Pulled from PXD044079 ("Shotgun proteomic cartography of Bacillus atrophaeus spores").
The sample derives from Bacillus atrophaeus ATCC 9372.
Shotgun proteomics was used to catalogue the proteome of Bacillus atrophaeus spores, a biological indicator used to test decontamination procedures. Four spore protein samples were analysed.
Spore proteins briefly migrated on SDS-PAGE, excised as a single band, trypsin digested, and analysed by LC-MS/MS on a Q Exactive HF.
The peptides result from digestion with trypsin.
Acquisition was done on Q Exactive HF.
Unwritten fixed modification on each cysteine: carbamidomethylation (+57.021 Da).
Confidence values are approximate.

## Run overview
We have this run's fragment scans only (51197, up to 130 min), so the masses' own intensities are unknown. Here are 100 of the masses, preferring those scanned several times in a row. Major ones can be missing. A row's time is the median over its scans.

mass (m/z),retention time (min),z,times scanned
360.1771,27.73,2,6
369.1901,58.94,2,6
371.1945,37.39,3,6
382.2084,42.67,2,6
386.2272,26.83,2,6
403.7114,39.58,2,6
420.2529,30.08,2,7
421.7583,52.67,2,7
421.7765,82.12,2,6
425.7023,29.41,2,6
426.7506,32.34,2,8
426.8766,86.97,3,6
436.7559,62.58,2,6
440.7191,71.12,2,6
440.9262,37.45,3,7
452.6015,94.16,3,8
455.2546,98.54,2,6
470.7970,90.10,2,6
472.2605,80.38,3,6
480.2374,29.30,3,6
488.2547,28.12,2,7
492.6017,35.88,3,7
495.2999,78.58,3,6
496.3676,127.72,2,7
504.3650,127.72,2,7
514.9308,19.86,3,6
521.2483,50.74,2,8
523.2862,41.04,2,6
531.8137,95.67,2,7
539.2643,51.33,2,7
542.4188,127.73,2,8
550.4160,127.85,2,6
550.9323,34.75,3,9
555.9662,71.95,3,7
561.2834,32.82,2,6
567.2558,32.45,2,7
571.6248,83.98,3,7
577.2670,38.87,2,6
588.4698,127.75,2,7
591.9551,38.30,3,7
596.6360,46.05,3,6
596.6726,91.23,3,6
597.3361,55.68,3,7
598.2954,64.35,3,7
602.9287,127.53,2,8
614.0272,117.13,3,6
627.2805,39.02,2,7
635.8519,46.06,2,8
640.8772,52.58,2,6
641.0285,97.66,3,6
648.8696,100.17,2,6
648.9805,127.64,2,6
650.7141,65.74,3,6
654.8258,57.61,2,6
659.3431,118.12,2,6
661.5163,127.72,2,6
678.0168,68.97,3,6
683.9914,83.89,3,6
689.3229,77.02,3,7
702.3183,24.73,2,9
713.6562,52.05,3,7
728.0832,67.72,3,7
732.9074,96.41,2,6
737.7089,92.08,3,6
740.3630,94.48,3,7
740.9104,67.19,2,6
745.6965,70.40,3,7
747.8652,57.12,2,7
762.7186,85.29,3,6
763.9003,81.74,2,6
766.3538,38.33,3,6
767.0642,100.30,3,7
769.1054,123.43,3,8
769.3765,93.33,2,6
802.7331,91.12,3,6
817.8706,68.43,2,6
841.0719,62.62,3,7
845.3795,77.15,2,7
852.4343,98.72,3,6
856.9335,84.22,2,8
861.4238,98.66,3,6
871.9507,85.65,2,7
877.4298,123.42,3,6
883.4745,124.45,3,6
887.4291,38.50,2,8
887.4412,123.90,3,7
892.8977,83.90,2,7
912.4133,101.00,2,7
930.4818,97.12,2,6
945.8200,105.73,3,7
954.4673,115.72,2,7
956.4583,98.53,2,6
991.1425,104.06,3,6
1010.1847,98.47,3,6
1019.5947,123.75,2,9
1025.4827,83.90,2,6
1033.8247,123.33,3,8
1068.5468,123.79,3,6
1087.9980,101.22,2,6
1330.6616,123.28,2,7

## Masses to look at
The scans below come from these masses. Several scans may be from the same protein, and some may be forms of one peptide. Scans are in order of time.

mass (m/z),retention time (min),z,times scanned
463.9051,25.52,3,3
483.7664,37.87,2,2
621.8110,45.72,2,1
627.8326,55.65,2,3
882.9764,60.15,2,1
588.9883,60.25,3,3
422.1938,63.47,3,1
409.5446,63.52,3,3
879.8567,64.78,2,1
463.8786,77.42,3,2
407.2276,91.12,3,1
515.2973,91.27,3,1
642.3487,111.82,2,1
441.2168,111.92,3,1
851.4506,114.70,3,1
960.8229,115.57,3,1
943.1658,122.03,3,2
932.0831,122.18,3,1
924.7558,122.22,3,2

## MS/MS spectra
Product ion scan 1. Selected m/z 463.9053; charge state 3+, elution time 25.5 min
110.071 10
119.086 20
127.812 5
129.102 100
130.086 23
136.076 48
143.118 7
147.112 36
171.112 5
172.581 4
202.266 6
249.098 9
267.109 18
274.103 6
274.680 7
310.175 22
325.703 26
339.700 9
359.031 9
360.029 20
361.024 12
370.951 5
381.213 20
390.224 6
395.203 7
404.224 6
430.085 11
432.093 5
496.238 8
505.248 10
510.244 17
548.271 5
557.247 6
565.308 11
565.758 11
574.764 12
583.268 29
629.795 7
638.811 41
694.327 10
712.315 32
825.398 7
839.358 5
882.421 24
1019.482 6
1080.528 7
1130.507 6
Fragment annotation: y1-H2O (129.102), immonium Y (136.076), y11++ (638.811), y1 (147.112), y6 (712.315), y5 (583.268), y8 (882.421), y1-NH3 (130.086), y2 (310.175), y3 (381.213), int(EH) (267.109), y9++ (510.244), y10++ (574.764), y10-H2O++ (565.758), b5 (565.308), b9++ (505.248), immonium H (110.071), int(EH-H2O) (249.098), b6++ (339.700), y4 (496.238), b10 (1080.528), int(KEH) (395.203), int(GL-CO) (143.118), y7 (825.398), y9 (1019.482), y10-H2O (1130.507), int(SDA) (274.103), b7++ (404.224), int(GL) (171.112)
Candidates:
- LKEHGLESDAYK (99%)
From: Asparagine--tRNA ligase (asnC, A0ABN3Z9H5)

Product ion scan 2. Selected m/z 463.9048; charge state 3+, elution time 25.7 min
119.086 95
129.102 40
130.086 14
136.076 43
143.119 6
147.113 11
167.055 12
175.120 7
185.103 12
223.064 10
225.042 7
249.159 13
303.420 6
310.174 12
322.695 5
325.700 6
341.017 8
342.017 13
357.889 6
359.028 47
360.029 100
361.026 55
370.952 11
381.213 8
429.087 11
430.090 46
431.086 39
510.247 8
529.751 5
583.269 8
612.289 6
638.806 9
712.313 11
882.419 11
The same precursor as scan 1 and at about the same time. Recurring here: scan 1's y1, y2, y3, y5, y6, y8, y9++ and y11++.
Fragment annotation: immonium Y (136.076), y1-H2O (129.102), y1-NH3 (130.086), y2 (310.174), y1 (147.113), y8 (882.419), y6 (712.313), y11++ (638.806), y3 (381.213), y5 (583.269), y9++ (510.247)
Candidates:
- LKEHGLESDAYK (99%)
From: Asparagine--tRNA ligase (asnC, A0ABN3Z9H5)

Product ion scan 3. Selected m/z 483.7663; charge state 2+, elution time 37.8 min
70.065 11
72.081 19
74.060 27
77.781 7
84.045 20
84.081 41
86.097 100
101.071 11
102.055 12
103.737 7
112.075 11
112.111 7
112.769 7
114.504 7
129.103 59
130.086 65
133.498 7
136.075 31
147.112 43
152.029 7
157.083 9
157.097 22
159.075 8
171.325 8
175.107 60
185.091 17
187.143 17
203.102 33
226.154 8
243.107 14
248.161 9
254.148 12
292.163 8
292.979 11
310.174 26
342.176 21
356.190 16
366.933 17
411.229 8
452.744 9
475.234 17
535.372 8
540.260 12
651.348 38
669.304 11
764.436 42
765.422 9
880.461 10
Fragment annotation: immonium L/I (86.097), y1-NH3 (130.086), a2 (175.107), y1-H2O (129.103), y1 (147.112), y6 (764.436), immonium K-NH3 (84.081), y5 (651.348), b2 (203.102), immonium Y (136.075), a1 (74.060), y2 (310.174), int(NQV) (342.176), immonium Q-NH3 (84.045), immonium V (72.081), b2-H2O (185.091), int(INQ) (356.190), int(NQ) (243.107), immonium Q (101.071), y2-H2O (292.163)
Candidates:
- TTINQVYK (99%)
From: Asparagine--tRNA ligase (asnC, A0ABN3Z9H5)

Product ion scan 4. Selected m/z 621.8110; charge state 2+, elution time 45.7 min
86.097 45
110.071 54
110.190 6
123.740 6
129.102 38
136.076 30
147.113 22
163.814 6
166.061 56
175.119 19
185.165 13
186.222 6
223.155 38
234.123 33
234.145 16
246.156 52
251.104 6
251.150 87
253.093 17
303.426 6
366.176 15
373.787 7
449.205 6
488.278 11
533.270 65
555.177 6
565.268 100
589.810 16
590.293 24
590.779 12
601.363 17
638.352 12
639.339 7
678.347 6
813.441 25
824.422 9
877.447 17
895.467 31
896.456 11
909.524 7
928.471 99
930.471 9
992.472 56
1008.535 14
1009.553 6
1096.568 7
Fragment annotation: y9++ (565.268), y8-CH4SO (928.471), b2 (251.150), y9-CH4SO++ (533.270), y8 (992.472), immonium H (110.071), y2 (246.156), immonium L/I (86.097), a2 (223.155), y7-CH4SO (813.441), y1 (175.119), int(HD) (253.093), y7 (877.447), y5 (601.363), precursor-CH4SO++ (589.810), b3 (366.176), y4 (488.278)
Candidates:
- IHDM[Oxidation]ELLEAR (99%)
From: Asparagine--tRNA ligase (asnC, A0ABN3Z9H5)

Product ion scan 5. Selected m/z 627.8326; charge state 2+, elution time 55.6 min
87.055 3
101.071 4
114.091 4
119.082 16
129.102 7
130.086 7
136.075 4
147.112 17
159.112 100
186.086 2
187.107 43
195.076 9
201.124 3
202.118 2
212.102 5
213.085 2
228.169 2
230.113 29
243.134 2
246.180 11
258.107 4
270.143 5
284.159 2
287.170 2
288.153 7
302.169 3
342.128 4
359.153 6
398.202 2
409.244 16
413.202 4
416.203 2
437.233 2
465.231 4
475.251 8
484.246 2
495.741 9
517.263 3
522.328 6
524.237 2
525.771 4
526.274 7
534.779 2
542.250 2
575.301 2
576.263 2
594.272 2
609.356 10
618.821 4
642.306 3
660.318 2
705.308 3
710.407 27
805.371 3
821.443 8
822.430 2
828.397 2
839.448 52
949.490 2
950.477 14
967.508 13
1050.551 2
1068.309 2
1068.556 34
Fragment annotation: a2 (159.112), y7 (839.448), b2 (187.107), y9 (1068.556), int(TQ) (230.113), y6 (710.407), y1 (147.112), y3 (409.244), y8-NH3 (950.477), y8 (967.508), y2 (246.180), y5 (609.356), y8-H2O++ (475.251), y7-H2O (821.443), y1-H2O (129.102), y1-NH3 (130.086), b3 (288.153), y4 (522.328), int(TQE) (359.153), b3-H2O (270.143), int(TQ-H2O) (212.102), immonium Y (136.075), precursor-H2O++ (618.821), int(QE) (258.107), y9-H2O++ (525.771), int(TSLY) (465.231), immonium Q (101.071), int(TSL) (302.169), int(VT) (201.124), int(TQ-CO) (202.118), y8-H2O (949.490), y2-H2O (228.169), y9-H2O (1050.551), int(TSL-H2O) (284.159), y9++ (534.779), b4-H2O (398.202), y7-NH3 (822.430)
Candidates:
- SVTQETSLYVK (99%)
From: Asparagine--tRNA ligase (asnC, A0ABN3Z9H5)

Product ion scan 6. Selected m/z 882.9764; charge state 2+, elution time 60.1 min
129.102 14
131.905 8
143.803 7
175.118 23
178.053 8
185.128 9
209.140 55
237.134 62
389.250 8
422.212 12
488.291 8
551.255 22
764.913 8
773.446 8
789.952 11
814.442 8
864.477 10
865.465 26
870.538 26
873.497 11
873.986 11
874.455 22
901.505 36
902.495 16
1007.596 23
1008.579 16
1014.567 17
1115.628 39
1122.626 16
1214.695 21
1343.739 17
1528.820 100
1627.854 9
Fragment annotation: y14 (1528.820), b2 (237.134), a2 (209.140), y10 (1115.628), y8 (901.505), y1 (175.118), b5 (551.255), precursor-NH3++ (874.455), y11 (1214.695), y12 (1343.739), b4 (422.212), y14++ (764.913), y6 (773.446), y4 (488.291), y15++ (814.442)
Candidates:
- HVGQEVTIGAWVANKR (99%)
From: Asparagine--tRNA ligase (asnC, A0ABN3Z9H5)
Probable co-eluting peptide: LALQSKDHPTALVLTR (2+), giving b2 (185.128), y3 (389.250), y8 (870.538), y9 (1007.596), y10 (1122.626)

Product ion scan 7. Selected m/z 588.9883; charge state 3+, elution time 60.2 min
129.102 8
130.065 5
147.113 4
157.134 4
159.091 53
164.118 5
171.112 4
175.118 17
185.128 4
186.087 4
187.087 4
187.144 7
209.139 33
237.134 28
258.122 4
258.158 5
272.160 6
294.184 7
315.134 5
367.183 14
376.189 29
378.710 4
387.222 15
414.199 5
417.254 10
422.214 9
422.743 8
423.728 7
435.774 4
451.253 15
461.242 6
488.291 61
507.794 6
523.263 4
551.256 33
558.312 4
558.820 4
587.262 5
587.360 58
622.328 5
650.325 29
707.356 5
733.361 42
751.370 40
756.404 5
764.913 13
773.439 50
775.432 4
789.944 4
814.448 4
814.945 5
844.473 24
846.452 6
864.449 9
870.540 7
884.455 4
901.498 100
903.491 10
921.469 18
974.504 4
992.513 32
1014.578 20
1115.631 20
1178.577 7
Same neutral mass as scan 6, at another charge and at about the same time. The peaks in common include scan 6's b5, y1, y4, y6, y8, y10, y14++ and y15++.
Fragment annotation: y8 (901.498), y4 (488.291), y5 (587.360), immonium W (159.091), y6 (773.439), b7-H2O (733.361), b7 (751.370), b5 (551.256), a2 (209.139), b10 (992.513), b6 (650.325), b7++ (376.189), b2 (237.134), y7 (844.473), y9 (1014.578), y10 (1115.631), b9 (921.469), y1 (175.118), y6++ (387.222), y8++ (451.253), b7-H2O++ (367.183), y14++ (764.913), y3 (417.254), b4 (422.214), b8 (864.449), y7++ (422.743), y5++ (294.184), b8-H2O++ (423.728), int(TIG) (272.160), b8-H2O (846.452), y9++ (507.794), b9++ (461.242), y6-NH3 (756.404), y15++ isotope (814.945), int(VGQE) (414.199), a6 (622.328), int(IG) (171.112), int(GQ) (186.087), y10++ (558.312), a5 (523.263), int(AW) (258.122), b10-H2O (974.504), y6-NH3++ (378.710), y15++ (814.448)
Candidates:
- HVGQEVTIGAWVANKR (99%)
From: Asparagine--tRNA ligase (asnC, A0ABN3Z9H5)

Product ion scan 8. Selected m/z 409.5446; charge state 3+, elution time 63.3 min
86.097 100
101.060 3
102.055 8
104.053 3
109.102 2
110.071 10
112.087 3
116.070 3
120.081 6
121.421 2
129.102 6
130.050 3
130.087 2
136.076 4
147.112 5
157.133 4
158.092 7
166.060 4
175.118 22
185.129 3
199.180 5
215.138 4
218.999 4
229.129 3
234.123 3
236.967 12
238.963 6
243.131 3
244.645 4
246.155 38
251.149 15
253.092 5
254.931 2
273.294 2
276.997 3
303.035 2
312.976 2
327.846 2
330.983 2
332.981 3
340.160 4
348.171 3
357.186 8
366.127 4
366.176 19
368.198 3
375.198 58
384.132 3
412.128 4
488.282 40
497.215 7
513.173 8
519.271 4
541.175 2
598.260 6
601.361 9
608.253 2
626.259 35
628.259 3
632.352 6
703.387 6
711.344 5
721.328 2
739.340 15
Relative to scan 4, this peptide measures about 16.00 Da lighter. Recurring here: that scan's b2, b3, y1, y2, y4 and y5.
Fragment annotation: immonium L/I (86.097), y3 (375.198), y4 (488.282), y2 (246.155), b5 (626.259), y1 (175.118), b3 (366.176), b6 (739.340), b2 (251.149), immonium H (110.071), y5 (601.361), y3-H2O (357.186), int(HDME) (513.173), immonium E (102.055), b4 (497.215), y1-NH3 (158.092), a5 (598.260), a6 (711.344), int(HD) (253.092), int(EL-CO) (215.138), y4++ (244.645), y2-NH3 (229.129), immonium M (104.053), immonium R-NH3 (112.087), int(HDM) (384.132), int(EL) (243.131), b6-H2O (721.328), b5-H2O (608.253)
Candidates:
- IHDMELLEAR (99%)
From: Asparagine--tRNA ligase (asnC, A0ABN3Z9H5)

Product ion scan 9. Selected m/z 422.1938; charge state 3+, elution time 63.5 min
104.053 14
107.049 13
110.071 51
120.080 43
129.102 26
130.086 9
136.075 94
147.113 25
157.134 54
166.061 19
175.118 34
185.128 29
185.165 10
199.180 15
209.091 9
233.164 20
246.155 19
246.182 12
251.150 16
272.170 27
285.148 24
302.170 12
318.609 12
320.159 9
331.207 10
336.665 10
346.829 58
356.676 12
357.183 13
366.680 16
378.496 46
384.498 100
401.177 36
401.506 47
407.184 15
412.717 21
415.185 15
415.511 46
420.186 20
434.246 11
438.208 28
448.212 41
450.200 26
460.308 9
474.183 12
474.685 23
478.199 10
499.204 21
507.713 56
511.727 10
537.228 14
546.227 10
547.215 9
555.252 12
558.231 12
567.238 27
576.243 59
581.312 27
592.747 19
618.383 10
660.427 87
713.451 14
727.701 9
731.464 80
Compared with scan 8, this peptide measures about 37.95 Da heavier. Shared peaks include that scan's b2, y1 and y2.
Fragment annotation: y9+++ (384.498), y9++ (576.243), y8++ (507.713), immonium H (110.071), y1 (175.118), y9-H2O++ (567.238), y7++ (450.200), y8-NH3++ (499.204), y2 (246.155), b2 (251.150), immonium M (104.053), y5++ (320.159)
Candidates:
- IHDMELLEAR and a calcium ion in place of two protons (+37.947 Da), position not fixed by the fragments (90%)
From: Asparagine--tRNA ligase (asnC, A0ABN3Z9H5)

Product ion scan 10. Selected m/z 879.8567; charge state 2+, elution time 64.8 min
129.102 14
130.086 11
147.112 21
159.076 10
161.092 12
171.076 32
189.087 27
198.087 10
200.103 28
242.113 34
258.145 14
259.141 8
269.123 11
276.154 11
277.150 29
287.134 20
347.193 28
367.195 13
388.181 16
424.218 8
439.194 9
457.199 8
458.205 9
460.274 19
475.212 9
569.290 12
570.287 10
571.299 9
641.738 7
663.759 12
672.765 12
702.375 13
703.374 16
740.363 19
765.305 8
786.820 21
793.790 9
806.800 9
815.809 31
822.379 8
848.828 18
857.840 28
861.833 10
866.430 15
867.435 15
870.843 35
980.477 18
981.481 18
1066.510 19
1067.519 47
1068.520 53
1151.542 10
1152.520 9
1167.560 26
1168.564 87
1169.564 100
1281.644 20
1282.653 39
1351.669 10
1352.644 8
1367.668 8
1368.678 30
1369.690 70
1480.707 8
Fragment annotation: no assignments
Candidates: no peptide assigned

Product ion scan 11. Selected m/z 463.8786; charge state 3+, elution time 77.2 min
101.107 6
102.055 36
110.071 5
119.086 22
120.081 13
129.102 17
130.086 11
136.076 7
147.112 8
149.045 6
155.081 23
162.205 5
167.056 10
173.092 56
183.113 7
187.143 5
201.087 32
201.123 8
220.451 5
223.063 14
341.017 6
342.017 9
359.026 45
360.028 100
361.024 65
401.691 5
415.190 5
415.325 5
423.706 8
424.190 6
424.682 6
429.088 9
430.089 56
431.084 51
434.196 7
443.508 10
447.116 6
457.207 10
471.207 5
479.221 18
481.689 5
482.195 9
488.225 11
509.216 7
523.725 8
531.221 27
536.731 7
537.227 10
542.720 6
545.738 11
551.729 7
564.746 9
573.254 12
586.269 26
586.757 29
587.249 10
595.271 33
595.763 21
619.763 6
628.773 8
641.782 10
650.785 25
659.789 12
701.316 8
Fragment annotation: a2 (173.092), immonium E (102.055), y10++ (595.271), b2 (201.087), y10-NH3++ (586.757), y10-H2O++ (586.269), y11-H2O++ (650.785), y8-H2O++ (479.221), y1-H2O (129.102), immonium F (120.081), y11++ (659.789), y9++ (545.738), y8++ (488.225), y1-NH3 (130.086), y9-NH3++ (537.227), y2-NH3 (201.123), y1 (147.112), y9-H2O++ (536.731), immonium K (101.107)
Candidates:
- AEVDETIFQTAK with a calcium ion in place of two protons (+37.947 Da); the site is not settled (35%)
From: Asparagine--tRNA ligase (asnC, A0ABN3Z9H5), if the peptide is right

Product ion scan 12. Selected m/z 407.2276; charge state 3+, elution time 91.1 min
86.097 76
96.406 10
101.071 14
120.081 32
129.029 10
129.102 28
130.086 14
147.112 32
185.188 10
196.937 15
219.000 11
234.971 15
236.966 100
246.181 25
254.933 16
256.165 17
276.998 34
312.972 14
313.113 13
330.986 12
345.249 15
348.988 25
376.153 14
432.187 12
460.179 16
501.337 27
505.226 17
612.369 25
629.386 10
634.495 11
Fragment annotation: immonium L/I (86.097), immonium F (120.081), y1 (147.112), y1-H2O (129.102), y5 (501.337), y2 (246.181), y6-NH3 (612.369), int(GVV) (256.165), b5-H2O (460.179), y3 (345.249), immonium Q (101.071), y1-NH3 (130.086), b4-H2O (313.113)
Candidates:
- DGTGFIQGVVVK (90%)
From: Asparagine--tRNA ligase (asnC, A0ABN3Z9H5)

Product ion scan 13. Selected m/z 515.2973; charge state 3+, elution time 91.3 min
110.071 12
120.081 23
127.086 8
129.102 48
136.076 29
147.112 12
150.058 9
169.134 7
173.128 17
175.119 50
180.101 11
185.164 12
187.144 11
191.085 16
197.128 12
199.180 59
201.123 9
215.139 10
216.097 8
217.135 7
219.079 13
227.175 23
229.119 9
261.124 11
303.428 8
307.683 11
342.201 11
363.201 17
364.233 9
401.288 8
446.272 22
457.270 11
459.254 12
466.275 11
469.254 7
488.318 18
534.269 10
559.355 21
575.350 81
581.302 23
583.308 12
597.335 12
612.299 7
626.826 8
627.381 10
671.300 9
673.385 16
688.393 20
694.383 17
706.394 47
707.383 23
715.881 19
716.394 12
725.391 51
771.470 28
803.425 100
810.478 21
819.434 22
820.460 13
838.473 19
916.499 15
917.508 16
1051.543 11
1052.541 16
Fragment annotation: y5 (575.350), b6 (725.391), y1 (175.119), y6 (706.394), b6-H2O (707.383), a7 (810.478), y12++ (715.881), b7 (838.473), y4 (488.318), b6++ (363.201), b7-H2O (820.460), b5 (597.335), b2-H2O (197.128), a2 (187.144), b2 (215.139), y3 (401.288)
Candidates:
- ITRPEQLMSSLIR (90%)
From: 3D-(3,5/4)-trihydroxycyclohexane-1,2-dione hydrolase (iolD, A0ABN3ZG16)

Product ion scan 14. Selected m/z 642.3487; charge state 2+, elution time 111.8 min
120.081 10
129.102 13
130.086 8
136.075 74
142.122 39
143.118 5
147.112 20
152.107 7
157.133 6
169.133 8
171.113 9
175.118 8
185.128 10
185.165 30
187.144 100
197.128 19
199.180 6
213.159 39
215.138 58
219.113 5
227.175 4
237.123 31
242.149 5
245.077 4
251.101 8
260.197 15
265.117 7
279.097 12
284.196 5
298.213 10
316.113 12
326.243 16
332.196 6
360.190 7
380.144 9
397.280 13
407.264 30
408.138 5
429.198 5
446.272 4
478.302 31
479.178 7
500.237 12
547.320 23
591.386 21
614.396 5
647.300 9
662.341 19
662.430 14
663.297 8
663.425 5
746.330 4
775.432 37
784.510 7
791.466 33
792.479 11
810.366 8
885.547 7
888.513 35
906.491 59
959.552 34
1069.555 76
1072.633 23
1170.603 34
Fragment annotation: a2 (187.144), y9 (1069.555), immonium Y (136.075), y8 (906.491), b2 (215.138), y10 (1170.603), y7 (791.466), int(TY-CO) (237.123), y4 (478.302), y3 (407.264), y5 (591.386), y1 (147.112), b2-H2O (197.128), y2 (260.197), y1-H2O (129.102), int(YD) (279.097), int(DEA) (316.113), int(AL) (185.128), immonium F (120.081), int(TYD) (380.144), y1-NH3 (130.086), int(YD-CO) (251.101), int(YDEA) (479.178), int(TY) (265.117), b3-H2O (360.190), int(AL-CO) (157.133), int(LAF) (332.196), int(YDE) (408.138), int(DEAL) (429.198), int(AF) (219.113), int(DE) (245.077)
Candidates:
- ITYDEALAFLK (99%)
From: Asparagine--tRNA ligase (asnC, A0ABN3Z9H5)
Probable co-eluting peptide: VLLALIDTGLTR (2+), giving y1 (175.118), b2 (213.159), b3 (326.243), b4 (397.280), y4 (446.272), y5 (547.320), y7 (775.432), y8 (888.513), y9 (959.552), y10 (1072.633)

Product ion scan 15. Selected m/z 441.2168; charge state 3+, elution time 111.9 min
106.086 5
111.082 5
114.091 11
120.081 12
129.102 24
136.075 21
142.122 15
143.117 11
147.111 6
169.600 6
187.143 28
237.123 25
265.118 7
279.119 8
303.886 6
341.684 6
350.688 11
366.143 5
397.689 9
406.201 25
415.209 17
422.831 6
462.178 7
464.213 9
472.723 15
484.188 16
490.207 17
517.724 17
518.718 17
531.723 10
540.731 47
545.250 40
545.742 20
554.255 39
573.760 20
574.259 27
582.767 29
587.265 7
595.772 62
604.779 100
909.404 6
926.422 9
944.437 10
Fragment annotation: y10++ (604.779), y10-H2O++ (595.772), y9-H2O++ (545.250), y9++ (554.255), a2 (187.143), int(TY-CO) (237.123), y7-H2O++ (406.201), y1-H2O (129.102), immonium Y (136.075), y9-NH3++ (545.742), y7++ (415.209), y8++ (472.723), immonium F (120.081), y8 (944.437), y8-NH3++ (464.213), y8-H2O (926.422), int(TY) (265.118), y1 (147.111)
Candidates:
- ITYDEALAFLK with a calcium ion in place of two protons (+37.947 Da); the site is not settled (90%)
From: Asparagine--tRNA ligase (asnC, A0ABN3Z9H5)

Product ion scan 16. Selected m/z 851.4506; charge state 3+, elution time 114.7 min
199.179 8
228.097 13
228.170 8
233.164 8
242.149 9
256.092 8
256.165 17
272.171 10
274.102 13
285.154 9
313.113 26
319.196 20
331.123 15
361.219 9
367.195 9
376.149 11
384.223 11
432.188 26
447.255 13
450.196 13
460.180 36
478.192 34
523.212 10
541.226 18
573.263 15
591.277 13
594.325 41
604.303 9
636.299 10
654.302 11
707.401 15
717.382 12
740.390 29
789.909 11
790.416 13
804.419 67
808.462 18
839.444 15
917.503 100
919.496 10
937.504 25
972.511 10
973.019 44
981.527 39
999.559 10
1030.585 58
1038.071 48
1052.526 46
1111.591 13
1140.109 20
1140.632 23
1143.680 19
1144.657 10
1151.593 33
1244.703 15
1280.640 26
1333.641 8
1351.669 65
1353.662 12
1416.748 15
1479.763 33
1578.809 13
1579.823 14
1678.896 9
Fragment annotation: y17++ (917.503), y12 (1351.669), y19++ (1038.071), y9 (1052.526), y18-NH3++ (973.019), y5 (594.325), y18++ (981.527), b5-H2O (460.180), b5 (478.192), y13 (1479.763), y10 (1151.593), y13++ (740.390), b4-H2O (313.113), y11 (1280.640), y8 (937.504), y3 (319.196), y21++ (1140.109), y7 (808.462), int(GVV) (256.165), y15++ (839.444), b4 (331.123), b6-H2O (573.263), y6 (707.401), y14 isotope (1579.823), y14 (1578.809), y14++ isotope (790.416), y20++ (1111.591), y4 (447.255), b3 (274.102), b6 (591.277), a5 (450.196), int(QGVV) (384.223), y14++ (789.909), y8-H2O (919.496), y18-H2O++ (972.511), int(QGV) (285.154), int(IQ) (242.149), y12-H2O (1333.641), int(VK) (228.170), b3-H2O (256.092)
Candidates:
- DGTGFIQGVVVKAEVDETIFQTAK (99%)
From: Asparagine--tRNA ligase (asnC, A0ABN3Z9H5)

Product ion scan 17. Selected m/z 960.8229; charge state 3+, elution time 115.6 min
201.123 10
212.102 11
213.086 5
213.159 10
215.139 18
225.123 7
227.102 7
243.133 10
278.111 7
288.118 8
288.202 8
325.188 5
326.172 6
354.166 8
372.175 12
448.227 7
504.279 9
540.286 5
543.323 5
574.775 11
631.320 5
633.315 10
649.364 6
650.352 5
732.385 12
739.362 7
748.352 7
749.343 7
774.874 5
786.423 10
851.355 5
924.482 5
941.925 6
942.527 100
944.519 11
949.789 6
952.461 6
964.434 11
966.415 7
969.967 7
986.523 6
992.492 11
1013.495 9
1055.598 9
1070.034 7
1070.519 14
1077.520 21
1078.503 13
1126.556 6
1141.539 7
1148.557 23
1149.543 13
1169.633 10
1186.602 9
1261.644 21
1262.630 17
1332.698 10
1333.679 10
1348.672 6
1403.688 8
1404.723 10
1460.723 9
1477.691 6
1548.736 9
Fragment annotation: y9 (942.527), b10 (1148.557), b11 (1261.644), b9 (1077.520), int(EL-CO) (215.139), y7 (732.385), int(EEL) (372.175), b8 (964.434), b10++ (574.775), y6 (633.315), y12 (1332.698), int(EL) (243.133), int(LV) (213.159), y11 (1169.633), int(IS) (201.123), y5 (504.279), y10 (1055.598), b14 (1548.736), int(SEA) (288.118), int(EEL-H2O) (354.166), int(YN) (278.111), b13++ (739.362), int(EL-H2O) (225.123), b17++ (969.967), b13 (1477.691), b12 (1348.672), b7 (851.355), b11++ (631.320), b14++ (774.874)
Candidates:
- YSDAREELIAISEAYNIPLVETQAGK (99%)
From: 3D-(3,5/4)-trihydroxycyclohexane-1,2-dione hydrolase (iolD, A0ABN3ZG16)

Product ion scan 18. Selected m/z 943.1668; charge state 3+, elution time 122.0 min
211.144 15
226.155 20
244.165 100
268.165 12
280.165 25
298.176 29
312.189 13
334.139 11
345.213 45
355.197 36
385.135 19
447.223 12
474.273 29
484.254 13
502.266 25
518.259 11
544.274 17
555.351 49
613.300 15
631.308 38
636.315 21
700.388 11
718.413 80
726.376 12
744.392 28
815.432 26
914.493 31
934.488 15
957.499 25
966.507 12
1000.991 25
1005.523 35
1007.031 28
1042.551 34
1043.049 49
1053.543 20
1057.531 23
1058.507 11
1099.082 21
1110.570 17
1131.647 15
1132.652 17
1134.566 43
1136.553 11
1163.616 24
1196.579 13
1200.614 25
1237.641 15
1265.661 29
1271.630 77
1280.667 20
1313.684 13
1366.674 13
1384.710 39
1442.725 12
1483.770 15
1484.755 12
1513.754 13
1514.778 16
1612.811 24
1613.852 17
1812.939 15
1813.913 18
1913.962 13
Fragment annotation: y2 (244.165), y6 (718.413), y11 (1271.630), y5 (555.351), y19++ isotope (1043.049), y3 (345.213), y10 (1134.566), y12 (1384.710), b6 (631.308), b4 (355.197), y9 (1005.523), y19++ (1042.551), b9 (914.493), y23++ (1265.661), a5 (474.273), b3 (298.176), y18++ (1007.031), b7 (744.392), b8 (815.432), b3-H2O (280.165), y17++ (957.499), b5 (502.266), y14 (1612.811), y21++ (1163.616), y11++ (636.315), y20++ (1099.082), y2-H2O (226.155), int(PLGFE) (544.274), b6-H2O (613.300), int(PL) (211.144), y13 (1483.770), y8 (934.488), y16 (1812.939), y24-NH3++ (1313.684), int(PIT) (312.189), b5-H2O (484.254), b7-H2O (726.376), int(PLG) (268.165), int(LGFE) (447.223), int(GFE) (334.139)
Candidates:
- SPLGFELAVTSIEVIHEATDYPITPK (99%)
From: Asparagine--tRNA ligase (asnC, A0ABN3Z9H5)

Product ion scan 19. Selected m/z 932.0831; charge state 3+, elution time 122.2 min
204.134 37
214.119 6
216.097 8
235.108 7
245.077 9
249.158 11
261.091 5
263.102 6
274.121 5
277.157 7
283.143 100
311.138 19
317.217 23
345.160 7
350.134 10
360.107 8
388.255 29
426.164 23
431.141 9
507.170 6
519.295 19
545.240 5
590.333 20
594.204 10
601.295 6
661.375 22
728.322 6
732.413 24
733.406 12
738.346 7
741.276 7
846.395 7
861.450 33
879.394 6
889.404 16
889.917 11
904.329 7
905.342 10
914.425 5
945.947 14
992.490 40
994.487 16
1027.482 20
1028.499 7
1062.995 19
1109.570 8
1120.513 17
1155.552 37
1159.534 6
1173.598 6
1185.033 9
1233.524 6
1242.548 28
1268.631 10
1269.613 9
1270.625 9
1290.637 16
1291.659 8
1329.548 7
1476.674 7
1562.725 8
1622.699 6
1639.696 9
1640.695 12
Fragment annotation: no assignments
Candidates: no reliable match

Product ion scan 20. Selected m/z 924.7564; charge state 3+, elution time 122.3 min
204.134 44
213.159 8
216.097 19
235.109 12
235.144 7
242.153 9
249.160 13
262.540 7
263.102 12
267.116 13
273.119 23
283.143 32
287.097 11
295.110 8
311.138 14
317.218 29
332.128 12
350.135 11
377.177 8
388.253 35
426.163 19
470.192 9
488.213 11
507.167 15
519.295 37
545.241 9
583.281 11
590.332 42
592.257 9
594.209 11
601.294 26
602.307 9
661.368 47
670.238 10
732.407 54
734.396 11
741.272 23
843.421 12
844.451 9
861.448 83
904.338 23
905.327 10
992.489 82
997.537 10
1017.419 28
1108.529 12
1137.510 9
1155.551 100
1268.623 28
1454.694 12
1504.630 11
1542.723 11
Fragment annotation: y11 (1155.551), y9 (861.448), y10 (992.489), y8 (732.407), y7 (661.368), y2 (204.134), y6 (590.332), y5 (519.295), y4 (388.253), a2 (283.143), y3 (317.218), b8 (1017.419), b7 (904.338), b6 (741.272), int(QSG) (273.119), int(SQ) (216.097), b3 (426.163), b2 (311.138), int(YM-CO) (267.116), int(FD) (263.102), int(AY) (235.109), int(MEA) (332.128), int(DAY) (350.135), b13 (1504.630), b5 (670.238), int(YM) (295.110)
Candidates:
- YFDEDAYLSQSGQLYMEAAAMALGK (99%)
From: Asparagine--tRNA ligase (asnC, A0ABN3Z9H5)

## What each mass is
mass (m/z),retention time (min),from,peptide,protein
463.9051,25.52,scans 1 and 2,LKEHGLESDAYK,asnC
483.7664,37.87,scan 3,TTINQVYK,asnC
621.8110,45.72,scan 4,IHDM[Oxidation]ELLEAR,asnC
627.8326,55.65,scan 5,SVTQETSLYVK,asnC
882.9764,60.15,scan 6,HVGQEVTIGAWVANKR,asnC
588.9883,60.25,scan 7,HVGQEVTIGAWVANKR,asnC
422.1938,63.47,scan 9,IHDMELLEAR with a calcium ion in place of two protons (+37.947 Da) (unlocalised),asnC
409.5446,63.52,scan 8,IHDMELLEAR,asnC
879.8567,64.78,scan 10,no label,-
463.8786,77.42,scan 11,AEVDETIFQTAK with a calcium ion in place of two protons (+37.947 Da); the site is not settled (only a guess),"asnC, if the peptide is right"
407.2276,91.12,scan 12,DGTGFIQGVVVK,asnC
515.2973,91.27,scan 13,ITRPEQLMSSLIR,iolD
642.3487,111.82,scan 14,ITYDEALAFLK,asnC
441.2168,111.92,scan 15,"ITYDEALAFLK, carrying a calcium ion in place of two protons (+37.947 Da) at an undetermined site",asnC
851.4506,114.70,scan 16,DGTGFIQGVVVKAEVDETIFQTAK,asnC
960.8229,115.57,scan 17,YSDAREELIAISEAYNIPLVETQAGK,iolD
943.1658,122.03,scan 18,SPLGFELAVTSIEVIHEATDYPITPK,asnC
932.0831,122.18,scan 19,no label,-
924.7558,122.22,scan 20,YFDEDAYLSQSGQLYMEAAAMALGK,asnC

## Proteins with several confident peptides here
- Scans 1, 2, 3, 4, 5, 6, 7, 8, 9, 12, 14, 15, 16, 18 and 20: 10 peptides of Asparagine--tRNA ligase (asnC, A0ABN3Z9H5). These scans cover residues 3-26, 38-72, 81-106, 173-197, 277-287 and 361-382 of its 430 residues. Scan 11 may belong here too.
- Scans 13 and 17: 2 peptides of 3D-(3,5/4)-trihydroxycyclohexane-1,2-dione hydrolase (iolD, A0ABN3ZG16). These scans cover residues 157-169 and 243-268 of its 637 residues.